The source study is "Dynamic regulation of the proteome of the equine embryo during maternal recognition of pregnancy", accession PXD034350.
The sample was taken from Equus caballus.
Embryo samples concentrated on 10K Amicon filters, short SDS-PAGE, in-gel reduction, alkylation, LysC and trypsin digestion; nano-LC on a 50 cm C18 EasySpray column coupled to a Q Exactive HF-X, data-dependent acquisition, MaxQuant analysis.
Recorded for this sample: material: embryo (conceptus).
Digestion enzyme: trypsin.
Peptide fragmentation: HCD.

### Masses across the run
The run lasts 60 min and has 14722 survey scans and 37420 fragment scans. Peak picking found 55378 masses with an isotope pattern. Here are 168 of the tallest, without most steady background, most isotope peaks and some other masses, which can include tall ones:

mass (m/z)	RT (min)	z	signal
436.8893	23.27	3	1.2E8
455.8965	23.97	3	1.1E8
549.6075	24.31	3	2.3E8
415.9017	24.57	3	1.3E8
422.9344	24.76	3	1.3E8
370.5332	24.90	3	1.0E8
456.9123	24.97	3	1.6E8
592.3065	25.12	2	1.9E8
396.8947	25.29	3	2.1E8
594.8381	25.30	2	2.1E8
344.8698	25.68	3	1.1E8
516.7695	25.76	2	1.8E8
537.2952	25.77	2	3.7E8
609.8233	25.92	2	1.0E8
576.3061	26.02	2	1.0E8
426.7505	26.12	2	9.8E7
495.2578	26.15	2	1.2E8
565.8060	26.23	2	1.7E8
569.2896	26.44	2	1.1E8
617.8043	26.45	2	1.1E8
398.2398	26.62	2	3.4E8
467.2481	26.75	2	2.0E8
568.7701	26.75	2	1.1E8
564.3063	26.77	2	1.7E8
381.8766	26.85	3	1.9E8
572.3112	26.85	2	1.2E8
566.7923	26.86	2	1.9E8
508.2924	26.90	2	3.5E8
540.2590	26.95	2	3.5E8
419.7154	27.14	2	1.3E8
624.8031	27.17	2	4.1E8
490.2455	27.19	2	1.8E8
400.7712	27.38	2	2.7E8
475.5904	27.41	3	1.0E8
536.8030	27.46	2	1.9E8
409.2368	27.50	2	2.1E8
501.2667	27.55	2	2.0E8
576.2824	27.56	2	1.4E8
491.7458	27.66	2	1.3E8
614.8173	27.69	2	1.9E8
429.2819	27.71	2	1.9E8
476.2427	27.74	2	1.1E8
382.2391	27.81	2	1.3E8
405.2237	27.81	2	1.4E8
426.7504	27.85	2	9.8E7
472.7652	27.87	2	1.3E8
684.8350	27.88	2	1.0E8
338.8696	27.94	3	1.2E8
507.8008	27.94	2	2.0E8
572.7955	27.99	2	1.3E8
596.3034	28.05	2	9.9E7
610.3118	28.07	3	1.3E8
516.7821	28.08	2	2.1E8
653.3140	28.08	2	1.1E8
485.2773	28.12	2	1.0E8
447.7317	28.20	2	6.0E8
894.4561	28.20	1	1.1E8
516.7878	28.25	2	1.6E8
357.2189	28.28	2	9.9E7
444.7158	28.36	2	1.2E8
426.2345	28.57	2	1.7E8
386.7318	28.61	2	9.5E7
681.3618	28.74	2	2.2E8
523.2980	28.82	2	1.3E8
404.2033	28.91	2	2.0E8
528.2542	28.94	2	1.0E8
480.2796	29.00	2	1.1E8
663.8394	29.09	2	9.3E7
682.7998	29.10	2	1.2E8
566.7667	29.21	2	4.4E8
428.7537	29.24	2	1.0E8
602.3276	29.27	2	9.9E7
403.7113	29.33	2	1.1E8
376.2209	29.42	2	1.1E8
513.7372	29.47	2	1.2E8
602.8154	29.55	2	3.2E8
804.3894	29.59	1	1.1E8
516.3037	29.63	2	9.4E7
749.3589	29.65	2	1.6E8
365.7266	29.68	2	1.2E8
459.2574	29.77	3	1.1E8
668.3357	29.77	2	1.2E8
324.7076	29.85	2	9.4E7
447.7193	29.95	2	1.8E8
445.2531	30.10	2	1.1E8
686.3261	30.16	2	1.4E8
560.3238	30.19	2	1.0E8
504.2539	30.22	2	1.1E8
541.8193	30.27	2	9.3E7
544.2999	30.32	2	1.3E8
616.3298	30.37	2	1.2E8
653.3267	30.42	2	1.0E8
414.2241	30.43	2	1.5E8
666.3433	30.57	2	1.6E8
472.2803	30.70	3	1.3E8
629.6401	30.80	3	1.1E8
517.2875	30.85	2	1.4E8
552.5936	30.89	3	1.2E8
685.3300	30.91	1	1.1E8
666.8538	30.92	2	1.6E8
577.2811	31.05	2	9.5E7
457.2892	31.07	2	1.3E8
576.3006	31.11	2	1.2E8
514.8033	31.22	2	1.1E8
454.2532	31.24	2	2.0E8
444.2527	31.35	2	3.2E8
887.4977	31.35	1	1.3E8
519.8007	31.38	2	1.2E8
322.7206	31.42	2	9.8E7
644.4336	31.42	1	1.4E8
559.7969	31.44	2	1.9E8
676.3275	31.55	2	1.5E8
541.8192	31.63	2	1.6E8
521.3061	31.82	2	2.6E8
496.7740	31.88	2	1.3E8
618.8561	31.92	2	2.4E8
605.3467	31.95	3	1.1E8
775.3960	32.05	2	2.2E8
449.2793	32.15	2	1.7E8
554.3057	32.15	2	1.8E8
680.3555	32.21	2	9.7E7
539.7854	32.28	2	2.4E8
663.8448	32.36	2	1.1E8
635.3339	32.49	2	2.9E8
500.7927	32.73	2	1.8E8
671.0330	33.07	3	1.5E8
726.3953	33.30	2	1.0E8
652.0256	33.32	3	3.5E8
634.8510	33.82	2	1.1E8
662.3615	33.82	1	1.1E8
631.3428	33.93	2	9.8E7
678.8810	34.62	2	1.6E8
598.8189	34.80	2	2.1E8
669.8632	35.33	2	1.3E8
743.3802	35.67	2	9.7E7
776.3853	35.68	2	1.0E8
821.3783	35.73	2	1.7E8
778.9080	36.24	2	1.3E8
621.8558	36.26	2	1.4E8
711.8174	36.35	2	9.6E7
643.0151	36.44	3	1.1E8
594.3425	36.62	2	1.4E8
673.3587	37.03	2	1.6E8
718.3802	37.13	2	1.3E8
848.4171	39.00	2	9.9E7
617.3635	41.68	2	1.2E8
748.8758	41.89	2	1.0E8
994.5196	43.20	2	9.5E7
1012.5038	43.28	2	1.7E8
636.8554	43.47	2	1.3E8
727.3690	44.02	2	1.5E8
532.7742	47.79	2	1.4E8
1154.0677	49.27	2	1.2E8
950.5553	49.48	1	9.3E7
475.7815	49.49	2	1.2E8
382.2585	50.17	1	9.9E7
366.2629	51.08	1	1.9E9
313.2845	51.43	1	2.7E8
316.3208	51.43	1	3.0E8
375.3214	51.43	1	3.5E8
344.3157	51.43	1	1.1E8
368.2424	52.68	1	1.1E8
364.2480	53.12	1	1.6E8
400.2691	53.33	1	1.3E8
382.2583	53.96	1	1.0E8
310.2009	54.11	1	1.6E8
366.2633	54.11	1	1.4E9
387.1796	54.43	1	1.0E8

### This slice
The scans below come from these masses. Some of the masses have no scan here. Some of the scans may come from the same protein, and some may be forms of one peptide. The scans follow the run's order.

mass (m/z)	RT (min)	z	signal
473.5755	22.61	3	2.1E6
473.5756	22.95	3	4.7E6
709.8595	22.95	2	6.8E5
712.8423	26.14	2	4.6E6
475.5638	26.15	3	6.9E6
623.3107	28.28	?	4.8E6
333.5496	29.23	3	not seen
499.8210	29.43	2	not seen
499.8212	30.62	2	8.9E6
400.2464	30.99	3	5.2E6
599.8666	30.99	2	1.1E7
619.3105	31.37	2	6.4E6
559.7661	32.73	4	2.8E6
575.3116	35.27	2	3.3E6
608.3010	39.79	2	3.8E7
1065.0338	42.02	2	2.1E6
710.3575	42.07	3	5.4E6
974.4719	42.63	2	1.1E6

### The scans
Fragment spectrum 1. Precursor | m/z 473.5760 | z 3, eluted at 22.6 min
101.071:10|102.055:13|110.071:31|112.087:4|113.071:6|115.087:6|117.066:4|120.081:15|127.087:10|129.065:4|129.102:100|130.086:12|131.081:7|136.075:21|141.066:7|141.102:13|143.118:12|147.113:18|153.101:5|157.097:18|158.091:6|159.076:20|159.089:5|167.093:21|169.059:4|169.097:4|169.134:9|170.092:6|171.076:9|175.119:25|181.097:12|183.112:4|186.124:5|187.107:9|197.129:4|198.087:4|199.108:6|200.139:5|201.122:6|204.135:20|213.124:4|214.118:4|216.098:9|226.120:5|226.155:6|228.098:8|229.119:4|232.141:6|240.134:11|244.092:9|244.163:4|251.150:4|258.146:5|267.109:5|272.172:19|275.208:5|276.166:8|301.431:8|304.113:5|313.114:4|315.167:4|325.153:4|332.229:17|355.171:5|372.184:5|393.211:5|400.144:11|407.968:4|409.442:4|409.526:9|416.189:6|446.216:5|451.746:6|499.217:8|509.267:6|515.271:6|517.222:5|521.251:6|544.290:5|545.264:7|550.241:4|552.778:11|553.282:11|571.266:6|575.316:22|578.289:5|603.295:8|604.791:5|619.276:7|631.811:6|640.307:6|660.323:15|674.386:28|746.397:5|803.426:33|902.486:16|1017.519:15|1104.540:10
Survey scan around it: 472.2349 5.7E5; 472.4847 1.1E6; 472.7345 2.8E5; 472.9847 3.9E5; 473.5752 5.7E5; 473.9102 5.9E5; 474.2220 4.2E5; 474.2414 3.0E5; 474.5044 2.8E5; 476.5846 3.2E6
Assigned peaks: {"147.113": "y1", "275.208": "y2", "575.316": "y4", "674.386": "y5", "803.426": "y6", "902.486": "y7", "451.746": "y7++", "1017.519": "y8", "509.267": "y8++", "1104.540": "y9", "552.778": "y9++", "603.295": "y10++", "631.811": "y11++", "660.323": "y12++", "157.097": "b2", "214.118": "b3", "315.167": "b4", "517.222": "b6", "130.086": "y1-NH3", "393.211": "y6-H2O++", "499.217": "b6-H2O", "129.102": "a2", "186.124": "a3", "198.087": "internal-GGT-H2O", "216.098": "internal-GGT", "304.113": "internal-TSD", "102.055": "imm(E)", "553.282": "y9++ M+1"}
Leading candidate: VGGTSDVEVNE(+57.02)KK
Confidence: 0.40
Lower-ranked matches: VGGTSDVEVNEK(+57.02)K (confidence 0.30); anything else (confidence 0.30)
The site of the modification is ambiguous.
Protein: 60 kDa heat shock protein, mitochondrial (HSPD1, A0A9L0S8L8), if the peptide is right

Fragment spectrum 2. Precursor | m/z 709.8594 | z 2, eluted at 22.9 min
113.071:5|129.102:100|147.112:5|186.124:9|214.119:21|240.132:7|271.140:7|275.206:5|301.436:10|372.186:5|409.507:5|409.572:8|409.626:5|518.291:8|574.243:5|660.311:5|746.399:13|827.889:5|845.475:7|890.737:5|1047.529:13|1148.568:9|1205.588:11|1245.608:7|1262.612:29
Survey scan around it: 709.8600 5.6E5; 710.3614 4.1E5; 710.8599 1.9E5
Assigned peaks: {"147.112": "y1", "275.206": "y2", "518.291": "y4", "746.399": "y6", "845.475": "y7", "1047.529": "y9", "1148.568": "y10", "1205.588": "y11", "1262.612": "y12", "214.119": "b2", "271.140": "b3", "372.186": "b4", "574.243": "b6", "129.102": "a1", "186.124": "a2"}
Leading candidate: (+57.02)-VGGTSDVEVNEKK
Confidence: 0.90
Lower-ranked matches: none
Protein: 60 kDa heat shock protein, mitochondrial (HSPD1, A0A9L0S8L8)

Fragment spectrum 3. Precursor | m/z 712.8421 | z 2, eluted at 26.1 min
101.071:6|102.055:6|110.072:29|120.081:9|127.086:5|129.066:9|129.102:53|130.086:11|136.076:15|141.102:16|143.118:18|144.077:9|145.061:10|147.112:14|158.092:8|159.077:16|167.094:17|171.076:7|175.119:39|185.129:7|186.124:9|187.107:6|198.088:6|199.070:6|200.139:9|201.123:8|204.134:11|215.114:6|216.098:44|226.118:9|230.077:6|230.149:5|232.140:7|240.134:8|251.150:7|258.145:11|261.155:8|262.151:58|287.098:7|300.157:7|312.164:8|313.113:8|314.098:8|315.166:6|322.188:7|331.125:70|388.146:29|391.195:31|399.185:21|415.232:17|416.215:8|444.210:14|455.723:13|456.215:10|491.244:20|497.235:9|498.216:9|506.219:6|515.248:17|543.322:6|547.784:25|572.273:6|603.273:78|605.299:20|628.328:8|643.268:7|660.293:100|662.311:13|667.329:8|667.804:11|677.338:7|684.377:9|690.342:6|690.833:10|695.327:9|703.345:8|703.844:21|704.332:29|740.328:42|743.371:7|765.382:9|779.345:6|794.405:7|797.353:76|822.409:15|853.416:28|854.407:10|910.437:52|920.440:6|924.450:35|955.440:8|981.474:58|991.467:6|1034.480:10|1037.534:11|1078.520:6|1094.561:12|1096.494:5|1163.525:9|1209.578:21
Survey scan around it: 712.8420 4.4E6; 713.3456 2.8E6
Assigned peaks: {"175.119": "y1", "262.151": "y2", "391.195": "y3", "506.219": "y4", "603.273": "y5", "797.353": "y6", "399.185": "y6++", "910.437": "y7", "455.723": "y7++", "981.474": "y8", "491.244": "y8++", "1094.561": "y9", "547.784": "y9++", "1209.578": "y10", "605.299": "y10++", "662.311": "y11++", "216.098": "b2", "331.125": "b3", "444.210": "b4", "515.248": "b5", "628.328": "b6", "822.409": "b7", "1034.480": "b9", "1163.525": "b10", "158.092": "y1-NH3", "779.345": "y6-H2O", "198.088": "b2-H2O", "199.070": "b2-NH3", "313.113": "b3-H2O", "314.098": "b3-NH3", "497.235": "b5-H2O", "498.216": "b5-NH3", "416.215": "a4", "703.844": "precursor-H2O++", "704.332": "precursor-NH3++", "185.129": "internal-LA", "230.077": "internal-ND", "300.157": "internal-DLA", "102.055": "imm(E)", "110.072": "imm(H)"}
Leading candidate: TNDLALH(+57.02)PDESR
Confidence: 0.60
Lower-ranked matches: TNDLALHPD(+57.02)ESR (confidence 0.10); anything else (confidence 0.30)
The site of the modification is ambiguous.
Protein: Aromatase (CYP19A1, O46512), if the peptide is right

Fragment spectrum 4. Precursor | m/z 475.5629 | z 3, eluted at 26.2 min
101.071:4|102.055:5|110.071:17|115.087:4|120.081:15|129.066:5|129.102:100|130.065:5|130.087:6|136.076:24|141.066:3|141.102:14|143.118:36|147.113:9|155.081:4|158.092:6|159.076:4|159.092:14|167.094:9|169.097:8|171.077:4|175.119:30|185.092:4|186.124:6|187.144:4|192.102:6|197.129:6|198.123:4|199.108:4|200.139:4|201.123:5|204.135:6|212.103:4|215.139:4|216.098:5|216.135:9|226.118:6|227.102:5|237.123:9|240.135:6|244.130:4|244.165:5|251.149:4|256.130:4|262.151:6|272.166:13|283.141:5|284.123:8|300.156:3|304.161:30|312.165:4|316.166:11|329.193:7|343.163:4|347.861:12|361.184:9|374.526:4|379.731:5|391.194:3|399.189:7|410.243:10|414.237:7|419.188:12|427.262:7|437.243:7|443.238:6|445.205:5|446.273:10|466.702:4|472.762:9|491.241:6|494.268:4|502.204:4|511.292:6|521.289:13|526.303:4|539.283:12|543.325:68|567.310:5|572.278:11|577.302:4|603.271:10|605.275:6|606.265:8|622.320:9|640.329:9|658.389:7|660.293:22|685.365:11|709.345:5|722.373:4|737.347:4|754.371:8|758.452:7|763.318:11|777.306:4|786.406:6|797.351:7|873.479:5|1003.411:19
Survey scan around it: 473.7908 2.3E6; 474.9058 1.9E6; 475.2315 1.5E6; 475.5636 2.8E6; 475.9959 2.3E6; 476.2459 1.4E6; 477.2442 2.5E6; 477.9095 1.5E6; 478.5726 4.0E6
Assigned peaks: {"175.119": "y1", "262.151": "y2", "391.194": "y3", "660.293": "y5", "797.351": "y6", "491.241": "y8++", "216.098": "b2", "158.092": "y1-NH3", "102.055": "imm(E)", "110.071": "imm(H)"}
Leading candidate: TNDLALHPD(+57.02)ESR
Confidence: 0.30
Lower-ranked matches: TNDLALH(+57.02)PDESR (confidence 0.05); anything else (confidence 0.65)
The site of the modification is ambiguous.
Protein: Aromatase (CYP19A1, O46512), if the peptide is right

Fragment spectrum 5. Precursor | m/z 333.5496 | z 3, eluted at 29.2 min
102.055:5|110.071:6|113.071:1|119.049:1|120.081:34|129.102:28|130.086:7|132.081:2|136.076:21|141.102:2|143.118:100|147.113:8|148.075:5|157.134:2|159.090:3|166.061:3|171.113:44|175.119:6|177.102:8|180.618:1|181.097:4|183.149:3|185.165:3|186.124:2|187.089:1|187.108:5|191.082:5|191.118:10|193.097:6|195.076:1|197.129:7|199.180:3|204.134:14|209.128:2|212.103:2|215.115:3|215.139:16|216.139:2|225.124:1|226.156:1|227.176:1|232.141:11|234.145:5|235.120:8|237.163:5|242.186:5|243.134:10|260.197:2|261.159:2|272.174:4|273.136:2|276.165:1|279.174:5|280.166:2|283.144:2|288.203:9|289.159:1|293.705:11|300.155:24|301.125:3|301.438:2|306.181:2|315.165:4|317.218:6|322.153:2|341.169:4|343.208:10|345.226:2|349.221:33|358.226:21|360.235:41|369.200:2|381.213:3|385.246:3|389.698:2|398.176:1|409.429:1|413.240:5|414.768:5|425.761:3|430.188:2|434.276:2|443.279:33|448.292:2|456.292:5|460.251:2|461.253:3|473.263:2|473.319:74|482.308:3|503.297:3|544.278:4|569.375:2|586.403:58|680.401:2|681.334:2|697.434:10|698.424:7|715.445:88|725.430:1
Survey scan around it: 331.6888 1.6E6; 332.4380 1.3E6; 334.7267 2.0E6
Assigned peaks: {"175.119": "y1", "360.235": "y2", "473.319": "y3", "237.163": "y3++", "586.403": "y4", "293.705": "y4++", "715.445": "y5", "358.226": "y5++", "414.768": "y6++", "443.279": "y7++", "171.113": "b2", "413.240": "b4", "343.208": "y2-NH3", "456.292": "y3-NH3", "569.375": "y4-NH3", "697.434": "y5-H2O", "698.424": "y5-NH3", "349.221": "y5-H2O++", "434.276": "y7-H2O++", "143.118": "a2", "385.246": "a4", "199.180": "internal-II-CO", "215.139": "internal-IE-CO", "225.124": "internal-IE-H2O", "227.176": "internal-II", "243.134": "internal-IE", "300.155": "internal-GIE", "102.055": "imm(E)"}
Leading candidate: IGIEIIK(+57.02)R
Confidence: 0.60
Lower-ranked matches: anything else (confidence 0.40)
Protein: 60 kDa heat shock protein, mitochondrial (HSPD1, A0A9L0S8L8), if the peptide is right

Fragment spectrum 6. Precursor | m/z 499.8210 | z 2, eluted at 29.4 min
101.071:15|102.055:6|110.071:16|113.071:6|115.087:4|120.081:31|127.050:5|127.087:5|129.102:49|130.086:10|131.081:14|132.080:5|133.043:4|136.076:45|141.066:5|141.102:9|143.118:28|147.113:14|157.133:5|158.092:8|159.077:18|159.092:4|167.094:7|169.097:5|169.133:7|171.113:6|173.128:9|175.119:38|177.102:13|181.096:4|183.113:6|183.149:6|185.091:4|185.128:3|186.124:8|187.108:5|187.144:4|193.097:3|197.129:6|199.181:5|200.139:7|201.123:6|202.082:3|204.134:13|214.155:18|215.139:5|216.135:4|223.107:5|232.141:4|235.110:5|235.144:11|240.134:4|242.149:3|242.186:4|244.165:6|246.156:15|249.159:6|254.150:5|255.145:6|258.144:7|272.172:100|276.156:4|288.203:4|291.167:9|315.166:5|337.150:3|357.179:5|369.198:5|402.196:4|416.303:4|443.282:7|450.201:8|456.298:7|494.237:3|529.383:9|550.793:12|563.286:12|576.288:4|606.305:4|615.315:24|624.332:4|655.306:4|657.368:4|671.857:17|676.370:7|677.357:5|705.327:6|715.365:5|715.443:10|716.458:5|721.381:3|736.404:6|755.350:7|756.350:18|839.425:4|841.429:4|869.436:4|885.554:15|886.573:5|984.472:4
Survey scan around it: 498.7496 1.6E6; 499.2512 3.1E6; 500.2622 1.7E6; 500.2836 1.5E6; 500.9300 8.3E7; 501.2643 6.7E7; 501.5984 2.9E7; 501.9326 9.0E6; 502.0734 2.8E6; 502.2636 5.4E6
Assigned peaks: {"175.119": "y1", "416.303": "y3", "529.383": "y4", "715.443": "y5", "885.554": "y7", "443.282": "y7++", "171.113": "b2", "158.092": "y1-NH3", "143.118": "a2"}
Leading candidate: IGIE(+57.02)IIKR
Confidence: 0.40
Lower-ranked matches: anything else (confidence 0.60)
Protein: 60 kDa heat shock protein, mitochondrial (HSPD1, A0A9L0S8L8), if the peptide is right

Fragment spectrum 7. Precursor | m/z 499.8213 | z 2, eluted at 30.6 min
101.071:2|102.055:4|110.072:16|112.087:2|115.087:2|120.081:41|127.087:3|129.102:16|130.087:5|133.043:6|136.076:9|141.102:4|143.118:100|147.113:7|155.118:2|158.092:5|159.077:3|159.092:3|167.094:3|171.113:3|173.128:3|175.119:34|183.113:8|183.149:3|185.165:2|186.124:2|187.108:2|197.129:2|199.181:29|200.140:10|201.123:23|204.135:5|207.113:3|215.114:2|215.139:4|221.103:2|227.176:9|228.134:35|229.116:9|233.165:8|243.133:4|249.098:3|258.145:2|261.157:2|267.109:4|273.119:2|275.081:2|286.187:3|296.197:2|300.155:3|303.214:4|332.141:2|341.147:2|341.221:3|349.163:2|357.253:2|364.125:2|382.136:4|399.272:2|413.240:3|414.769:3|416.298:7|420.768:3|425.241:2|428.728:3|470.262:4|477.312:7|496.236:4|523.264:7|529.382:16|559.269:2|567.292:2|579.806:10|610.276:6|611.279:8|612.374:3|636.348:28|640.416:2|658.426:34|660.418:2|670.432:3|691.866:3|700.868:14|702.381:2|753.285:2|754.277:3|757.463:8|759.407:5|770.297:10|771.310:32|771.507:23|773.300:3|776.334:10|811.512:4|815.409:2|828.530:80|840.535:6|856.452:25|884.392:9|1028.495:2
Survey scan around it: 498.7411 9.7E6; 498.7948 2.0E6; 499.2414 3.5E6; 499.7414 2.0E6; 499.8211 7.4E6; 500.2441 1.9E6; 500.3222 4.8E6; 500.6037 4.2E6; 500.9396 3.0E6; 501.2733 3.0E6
Assigned peaks: {"175.119": "y1", "303.214": "y2", "416.298": "y3", "529.382": "y4", "658.426": "y5", "771.507": "y6", "828.530": "y7", "414.769": "y7++", "171.113": "b1", "228.134": "b2", "341.221": "b3", "470.262": "b4", "158.092": "y1-NH3", "286.187": "y2-NH3", "399.272": "y3-NH3", "640.416": "y5-H2O", "811.512": "y7-NH3", "143.118": "a1", "200.140": "a2", "199.181": "internal-II-CO", "215.139": "internal-IE-CO", "227.176": "internal-II", "243.133": "internal-IE", "300.155": "internal-GIE", "413.240": "internal-GIEI", "102.055": "imm(E)", "112.087": "imm(R-NH3)"}
Leading candidate: (+57.02)-IGIEIIKR
Confidence: 0.85
Lower-ranked matches: anything else (confidence 0.15)
Protein: 60 kDa heat shock protein, mitochondrial (HSPD1, A0A9L0S8L8)

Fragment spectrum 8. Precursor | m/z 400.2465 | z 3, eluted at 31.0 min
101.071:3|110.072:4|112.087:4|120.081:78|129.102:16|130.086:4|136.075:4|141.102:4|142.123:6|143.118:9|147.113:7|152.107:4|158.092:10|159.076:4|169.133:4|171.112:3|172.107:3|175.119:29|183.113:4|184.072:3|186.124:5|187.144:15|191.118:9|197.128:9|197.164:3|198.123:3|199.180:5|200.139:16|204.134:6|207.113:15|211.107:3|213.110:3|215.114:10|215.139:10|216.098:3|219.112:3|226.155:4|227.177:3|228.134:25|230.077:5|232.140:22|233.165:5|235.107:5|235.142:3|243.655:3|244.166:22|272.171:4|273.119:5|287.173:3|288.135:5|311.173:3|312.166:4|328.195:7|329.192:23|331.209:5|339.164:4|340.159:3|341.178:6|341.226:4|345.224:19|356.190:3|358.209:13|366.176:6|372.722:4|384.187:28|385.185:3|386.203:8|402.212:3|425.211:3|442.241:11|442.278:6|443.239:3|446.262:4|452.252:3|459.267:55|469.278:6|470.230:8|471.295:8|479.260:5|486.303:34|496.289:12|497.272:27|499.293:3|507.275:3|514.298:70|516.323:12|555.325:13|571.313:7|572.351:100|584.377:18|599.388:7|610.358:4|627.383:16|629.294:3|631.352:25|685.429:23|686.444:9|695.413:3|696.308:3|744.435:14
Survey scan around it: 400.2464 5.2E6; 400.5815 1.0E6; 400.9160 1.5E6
Assigned peaks: {"175.119": "y1", "232.140": "y2", "345.224": "y3", "459.267": "y4", "572.351": "y5", "685.429": "y6", "186.124": "b2", "287.173": "b3", "514.298": "b5", "627.383": "b6", "158.092": "y1-NH3", "215.114": "y2-NH3", "328.195": "y3-NH3", "442.241": "y4-NH3", "555.325": "y5-NH3", "384.187": "b4-NH3", "496.289": "b5-H2O", "497.272": "b5-NH3", "610.358": "b6-NH3", "486.303": "a5", "599.388": "a6", "143.118": "internal-IG-CO", "159.076": "internal-GT", "171.112": "internal-IG", "199.180": "internal-II-CO", "200.139": "internal-NI-CO", "216.098": "internal-TN", "227.177": "internal-II", "228.134": "internal-NI", "273.119": "internal-GTN", "386.203": "internal-GTNI", "112.087": "imm(R-NH3)"}
Leading candidate: KGTNIILNIGR
Confidence: 0.99
Lower-ranked matches: none
Protein: Aromatase (CYP19A1, O46512)

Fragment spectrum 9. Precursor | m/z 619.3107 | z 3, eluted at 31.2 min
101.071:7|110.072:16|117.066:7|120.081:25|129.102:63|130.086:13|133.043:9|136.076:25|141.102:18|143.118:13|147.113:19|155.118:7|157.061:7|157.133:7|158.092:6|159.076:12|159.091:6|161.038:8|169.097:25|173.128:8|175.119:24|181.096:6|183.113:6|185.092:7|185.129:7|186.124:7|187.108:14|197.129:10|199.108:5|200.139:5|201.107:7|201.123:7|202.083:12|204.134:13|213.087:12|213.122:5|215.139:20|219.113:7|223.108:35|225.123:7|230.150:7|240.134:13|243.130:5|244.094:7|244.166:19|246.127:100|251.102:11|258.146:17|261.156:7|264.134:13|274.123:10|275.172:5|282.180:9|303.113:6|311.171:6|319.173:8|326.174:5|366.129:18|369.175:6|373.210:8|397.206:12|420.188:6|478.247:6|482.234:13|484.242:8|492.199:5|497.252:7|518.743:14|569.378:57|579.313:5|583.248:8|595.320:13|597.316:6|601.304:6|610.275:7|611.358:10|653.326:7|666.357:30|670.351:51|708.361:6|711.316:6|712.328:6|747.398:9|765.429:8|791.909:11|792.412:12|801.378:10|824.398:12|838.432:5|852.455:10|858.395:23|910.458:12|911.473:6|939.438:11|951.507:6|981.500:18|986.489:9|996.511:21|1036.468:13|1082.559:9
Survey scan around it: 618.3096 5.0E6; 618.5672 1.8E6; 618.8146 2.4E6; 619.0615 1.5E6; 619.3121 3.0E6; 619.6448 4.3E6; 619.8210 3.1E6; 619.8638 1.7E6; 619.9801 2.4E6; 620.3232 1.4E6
Assigned peaks: {"147.113": "y1", "275.172": "y2", "858.395": "y7", "986.489": "y8", "791.909": "y14++", "274.123": "b2", "129.102": "y1-H2O", "130.086": "y1-NH3", "258.146": "y2-NH3", "981.500": "b9-NH3", "133.043": "a1", "246.127": "a2", "101.071": "imm(Q)", "792.412": "y14++ M+1"}
Leading candidate: C(+57.02)IPALDSIKPANED(+57.02)QK
Confidence: 0.20
Lower-ranked matches: C(+57.02)IPALDSIKPANE(+57.02)DQK (confidence 0.20); anything else (confidence 0.60)
The site of the modification is ambiguous.
Protein: 60 kDa heat shock protein, mitochondrial (HSPD1, A0A9L0S8L8), if the peptide is right

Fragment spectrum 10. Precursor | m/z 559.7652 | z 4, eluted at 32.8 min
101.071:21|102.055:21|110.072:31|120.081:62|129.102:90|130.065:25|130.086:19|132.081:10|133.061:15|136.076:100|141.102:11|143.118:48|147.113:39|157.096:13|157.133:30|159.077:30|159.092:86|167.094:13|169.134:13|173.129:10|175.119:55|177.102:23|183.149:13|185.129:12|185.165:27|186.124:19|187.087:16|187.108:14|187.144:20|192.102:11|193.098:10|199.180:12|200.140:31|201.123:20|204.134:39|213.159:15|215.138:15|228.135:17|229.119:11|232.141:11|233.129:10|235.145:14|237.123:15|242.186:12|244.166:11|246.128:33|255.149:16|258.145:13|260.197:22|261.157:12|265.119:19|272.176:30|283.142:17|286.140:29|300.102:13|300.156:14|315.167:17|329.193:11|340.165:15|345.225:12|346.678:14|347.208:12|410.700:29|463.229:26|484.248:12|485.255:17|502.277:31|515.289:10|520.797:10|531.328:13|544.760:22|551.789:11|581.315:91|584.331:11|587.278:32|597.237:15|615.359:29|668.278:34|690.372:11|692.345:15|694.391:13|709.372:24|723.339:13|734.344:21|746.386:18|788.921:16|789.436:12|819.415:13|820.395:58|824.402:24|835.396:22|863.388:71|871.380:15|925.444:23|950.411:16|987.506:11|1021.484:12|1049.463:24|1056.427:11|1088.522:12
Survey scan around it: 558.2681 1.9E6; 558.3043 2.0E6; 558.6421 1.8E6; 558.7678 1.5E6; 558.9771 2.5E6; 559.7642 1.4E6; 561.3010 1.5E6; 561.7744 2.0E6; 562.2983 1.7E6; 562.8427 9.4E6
Assigned peaks: {"175.119": "y1", "347.208": "y3", "581.315": "y5", "709.372": "y6", "824.402": "y7", "925.444": "y8", "463.229": "y8++", "1088.522": "y9", "544.760": "y9++", "187.108": "b2", "587.278": "b5", "734.344": "b6", "863.388": "b7", "1049.463": "b8", "329.193": "y3-H2O", "692.345": "y6-NH3", "346.678": "y6-NH3++", "835.396": "a7", "101.071": "imm(Q)", "102.055": "imm(E)", "110.072": "imm(H)", "120.081": "imm(F)", "136.076": "imm(Y)", "159.092": "imm(W)"}
Leading candidate: VSREDFEWVYTDQPHATR
Confidence: 0.99
Lower-ranked matches: none
Protein: Sphingolipid delta(4)-desaturase DES1 (DEGS1, F7CZG6)

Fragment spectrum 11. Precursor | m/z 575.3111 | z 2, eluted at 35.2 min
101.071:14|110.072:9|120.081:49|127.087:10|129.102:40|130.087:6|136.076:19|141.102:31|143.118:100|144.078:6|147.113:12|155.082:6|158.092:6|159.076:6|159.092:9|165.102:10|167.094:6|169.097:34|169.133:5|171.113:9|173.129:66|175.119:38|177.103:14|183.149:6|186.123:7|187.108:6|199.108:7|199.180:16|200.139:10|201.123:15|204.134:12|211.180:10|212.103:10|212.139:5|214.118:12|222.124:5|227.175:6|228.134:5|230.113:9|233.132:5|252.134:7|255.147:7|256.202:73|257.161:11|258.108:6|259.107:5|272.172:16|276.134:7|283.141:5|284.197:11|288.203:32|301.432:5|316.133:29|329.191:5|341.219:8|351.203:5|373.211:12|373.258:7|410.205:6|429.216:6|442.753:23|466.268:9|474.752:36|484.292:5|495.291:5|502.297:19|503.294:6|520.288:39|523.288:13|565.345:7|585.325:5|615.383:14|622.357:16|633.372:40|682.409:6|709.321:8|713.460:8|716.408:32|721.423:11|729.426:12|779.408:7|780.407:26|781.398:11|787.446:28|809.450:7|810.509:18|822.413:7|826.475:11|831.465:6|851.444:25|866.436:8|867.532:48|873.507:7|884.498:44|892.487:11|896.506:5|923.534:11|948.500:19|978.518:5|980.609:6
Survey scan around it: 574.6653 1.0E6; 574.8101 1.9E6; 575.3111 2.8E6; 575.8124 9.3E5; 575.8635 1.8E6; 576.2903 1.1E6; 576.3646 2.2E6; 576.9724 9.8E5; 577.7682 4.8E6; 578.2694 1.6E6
Assigned peaks: {"175.119": "y1", "272.172": "y2", "520.288": "y4", "633.372": "y5", "780.407": "y6", "851.444": "y7", "948.500": "y8", "474.752": "y8++", "201.123": "b2", "158.092": "y1-NH3", "255.147": "y2-NH3", "716.408": "y6-CH4SO", "787.446": "y7-CH4SO", "884.498": "y8-CH4SO", "442.753": "y8-CH4SO++", "351.203": "b4-H2O", "173.129": "a2", "316.133": "internal-PAM(+15.99)", "429.216": "internal-LPAM(+15.99)", "120.081": "imm(F)"}
Leading candidate: SLPAM(+15.99)IFTPR as its M+1 isotope
Confidence: 0.99
Lower-ranked matches: none
Protein: Aromatase (CYP19A1, O46512)

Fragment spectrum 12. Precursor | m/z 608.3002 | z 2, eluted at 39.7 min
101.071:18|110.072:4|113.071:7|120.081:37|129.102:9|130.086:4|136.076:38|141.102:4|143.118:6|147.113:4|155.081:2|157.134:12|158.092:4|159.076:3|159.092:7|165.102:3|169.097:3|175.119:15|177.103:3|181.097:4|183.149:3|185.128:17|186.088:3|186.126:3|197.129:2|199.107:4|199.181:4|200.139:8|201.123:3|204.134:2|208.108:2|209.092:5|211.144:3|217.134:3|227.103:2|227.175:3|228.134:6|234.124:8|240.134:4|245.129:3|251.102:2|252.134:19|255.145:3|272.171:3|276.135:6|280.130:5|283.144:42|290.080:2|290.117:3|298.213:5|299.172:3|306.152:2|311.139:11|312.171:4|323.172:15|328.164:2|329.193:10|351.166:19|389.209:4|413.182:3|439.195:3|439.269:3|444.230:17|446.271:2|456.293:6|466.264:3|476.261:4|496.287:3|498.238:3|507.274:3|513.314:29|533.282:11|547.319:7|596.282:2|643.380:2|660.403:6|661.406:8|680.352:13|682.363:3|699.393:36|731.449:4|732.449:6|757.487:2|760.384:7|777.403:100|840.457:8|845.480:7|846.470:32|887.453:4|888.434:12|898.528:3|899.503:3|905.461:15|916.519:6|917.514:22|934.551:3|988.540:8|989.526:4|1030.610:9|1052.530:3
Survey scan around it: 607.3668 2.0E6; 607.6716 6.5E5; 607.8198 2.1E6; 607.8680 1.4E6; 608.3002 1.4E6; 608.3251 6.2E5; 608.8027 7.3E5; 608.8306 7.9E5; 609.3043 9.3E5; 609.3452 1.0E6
Assigned peaks: {"175.119": "y1", "272.171": "y2", "329.193": "y3", "476.261": "y4", "533.282": "y5", "680.352": "y6", "777.403": "y7", "389.209": "y7++", "905.461": "y8", "1052.530": "y9", "311.139": "b2", "439.195": "b3", "158.092": "y1-NH3", "255.145": "y2-NH3", "760.384": "y7-NH3", "888.434": "y8-NH3", "283.144": "a2", "101.071": "imm(Q)", "120.081": "imm(F)", "136.076": "imm(Y)"}
Leading candidate: YFQPFGFGPR
Confidence: 0.99
Lower-ranked matches: none
Protein: Aromatase (CYP19A1, O46512)
Apparently also in the isolation window: ALLANALTSALR (2+, m/z 607.37): b2 185.128, b3 298.213, y4 446.271, y5 547.319, y6 660.403, y8 845.480, y9 916.519

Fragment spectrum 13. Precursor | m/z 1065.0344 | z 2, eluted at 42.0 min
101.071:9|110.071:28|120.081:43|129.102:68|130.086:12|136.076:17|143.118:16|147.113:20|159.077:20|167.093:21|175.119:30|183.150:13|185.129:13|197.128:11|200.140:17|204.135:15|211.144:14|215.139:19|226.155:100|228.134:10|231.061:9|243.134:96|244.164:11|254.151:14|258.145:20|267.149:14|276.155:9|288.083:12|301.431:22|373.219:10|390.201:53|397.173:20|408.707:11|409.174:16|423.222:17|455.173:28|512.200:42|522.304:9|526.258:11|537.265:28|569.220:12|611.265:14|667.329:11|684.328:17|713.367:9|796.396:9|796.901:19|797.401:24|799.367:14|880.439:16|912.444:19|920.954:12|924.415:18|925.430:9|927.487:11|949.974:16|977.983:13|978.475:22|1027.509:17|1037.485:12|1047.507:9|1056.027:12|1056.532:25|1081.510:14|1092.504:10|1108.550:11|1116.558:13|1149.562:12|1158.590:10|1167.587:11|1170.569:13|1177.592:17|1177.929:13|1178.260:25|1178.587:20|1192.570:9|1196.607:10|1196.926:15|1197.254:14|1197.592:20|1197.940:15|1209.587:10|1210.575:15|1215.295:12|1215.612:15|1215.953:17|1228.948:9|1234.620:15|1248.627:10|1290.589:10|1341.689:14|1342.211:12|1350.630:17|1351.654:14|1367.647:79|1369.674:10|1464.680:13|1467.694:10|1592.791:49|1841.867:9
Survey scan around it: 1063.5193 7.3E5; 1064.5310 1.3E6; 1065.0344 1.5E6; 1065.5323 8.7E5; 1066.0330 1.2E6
Assigned peaks: {"147.113": "y1", "276.155": "y2", "423.222": "y3", "880.439": "y7", "1027.509": "y8", "1367.647": "y11", "684.328": "y11++", "243.134": "b2", "390.201": "b3", "537.265": "b4", "1592.791": "b13", "796.901": "b13++", "129.102": "y1-H2O", "130.086": "y1-NH3", "258.145": "y2-H2O", "1350.630": "y11-NH3", "667.329": "b11-NH3++", "215.139": "a2", "1056.027": "precursor-H2O++", "120.081": "imm(F)", "797.401": "b13++ M+1", "1056.532": "precursor-H2O++ M+1"}
Leading candidate: LEFFPKPNEFTLENFEK
Confidence: 0.99
Lower-ranked matches: none
Protein: Aromatase (CYP19A1, O46512)

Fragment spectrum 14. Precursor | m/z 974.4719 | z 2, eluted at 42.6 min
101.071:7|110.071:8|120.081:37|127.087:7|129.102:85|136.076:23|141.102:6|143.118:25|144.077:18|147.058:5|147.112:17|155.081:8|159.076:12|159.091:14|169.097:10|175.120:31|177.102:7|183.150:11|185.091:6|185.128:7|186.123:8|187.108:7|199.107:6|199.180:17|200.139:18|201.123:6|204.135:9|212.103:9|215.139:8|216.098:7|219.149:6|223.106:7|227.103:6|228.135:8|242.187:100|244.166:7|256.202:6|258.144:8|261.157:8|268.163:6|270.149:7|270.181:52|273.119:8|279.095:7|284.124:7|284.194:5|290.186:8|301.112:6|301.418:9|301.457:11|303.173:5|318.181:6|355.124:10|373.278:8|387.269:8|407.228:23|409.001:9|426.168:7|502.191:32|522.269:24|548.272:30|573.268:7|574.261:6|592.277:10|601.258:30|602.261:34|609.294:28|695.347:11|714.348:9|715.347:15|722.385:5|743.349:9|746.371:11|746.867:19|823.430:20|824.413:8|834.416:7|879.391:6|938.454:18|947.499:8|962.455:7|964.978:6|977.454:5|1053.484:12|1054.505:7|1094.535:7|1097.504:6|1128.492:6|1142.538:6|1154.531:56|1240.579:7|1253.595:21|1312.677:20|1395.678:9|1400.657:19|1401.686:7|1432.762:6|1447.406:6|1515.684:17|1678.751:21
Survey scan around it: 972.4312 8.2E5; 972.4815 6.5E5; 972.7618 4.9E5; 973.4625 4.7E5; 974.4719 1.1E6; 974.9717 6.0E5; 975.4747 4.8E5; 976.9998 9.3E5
Assigned peaks: {"175.120": "y1", "522.269": "y4", "609.294": "y5", "722.385": "y6", "823.430": "y7", "938.454": "y8", "1053.484": "y9", "1154.531": "y10", "1253.595": "y11", "1400.657": "y12", "1515.684": "y13", "1678.751": "y14", "270.181": "b2", "548.272": "b4", "695.347": "b5", "592.277": "y5-NH3", "129.102": "a1", "242.187": "a2", "185.091": "internal-SP", "201.123": "internal-VT", "215.139": "internal-TI", "279.095": "internal-YD", "426.168": "internal-YDF", "120.081": "imm(F)", "136.076": "imm(Y)"}
Leading candidate: (+57.02)-VLYDFVTDDTISPYSR
Confidence: 0.65
Lower-ranked matches: anything else (confidence 0.35)
Protein: Sphingolipid delta(4)-desaturase DES1 (DEGS1, F7CZG6), if the peptide is right

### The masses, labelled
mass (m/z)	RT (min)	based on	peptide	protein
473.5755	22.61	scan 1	VGGTSDVEVNE(+57.02)KK (only a guess)	HSPD1, if the peptide is right
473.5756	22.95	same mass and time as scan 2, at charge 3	(+57.02)-VGGTSDVEVNEKK	HSPD1
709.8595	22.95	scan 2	(+57.02)-VGGTSDVEVNEKK	HSPD1
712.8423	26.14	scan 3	TNDLALH(+57.02)PDESR (uncertain)	CYP19A1, if the peptide is right
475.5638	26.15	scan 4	TNDLALHPD(+57.02)ESR (only a guess)	CYP19A1, if the peptide is right
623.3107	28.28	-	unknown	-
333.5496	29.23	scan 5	IGIEIIK(+57.02)R (uncertain)	HSPD1, if the peptide is right
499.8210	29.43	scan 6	IGIE(+57.02)IIKR (only a guess)	HSPD1, if the peptide is right
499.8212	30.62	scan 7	(+57.02)-IGIEIIKR	HSPD1
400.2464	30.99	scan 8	KGTNIILNIGR	CYP19A1
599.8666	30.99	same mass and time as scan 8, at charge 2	KGTNIILNIGR	CYP19A1
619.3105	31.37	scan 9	C(+57.02)IPALDSIKPANED(+57.02)QK (only a guess)	HSPD1, if the peptide is right
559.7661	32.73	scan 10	VSREDFEWVYTDQPHATR	DEGS1
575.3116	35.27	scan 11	SLPAM(+15.99)IFTPR as its M+1 isotope	CYP19A1
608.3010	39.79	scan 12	YFQPFGFGPR	CYP19A1
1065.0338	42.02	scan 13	LEFFPKPNEFTLENFEK	CYP19A1
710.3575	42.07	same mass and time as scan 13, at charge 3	LEFFPKPNEFTLENFEK	CYP19A1
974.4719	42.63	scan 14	(+57.02)-VLYDFVTDDTISPYSR (uncertain)	DEGS1, if the peptide is right

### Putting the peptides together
- Scans 2 and 7: 2 peptides of 60 kDa heat shock protein, mitochondrial (HSPD1, A0A9L0S8L8). These scans cover residues 420-432 and 477-484 of its 587 residues. Scans 1, 5, 6 and 9 may belong here too.
- Scans 8, 11, 12 and 13: 4 peptides of Aromatase (CYP19A1, O46512). These scans cover residues 390-400, 404-420, 426-435 and 486-495 of its 503 residues. Scans 3 and 4 may belong here too.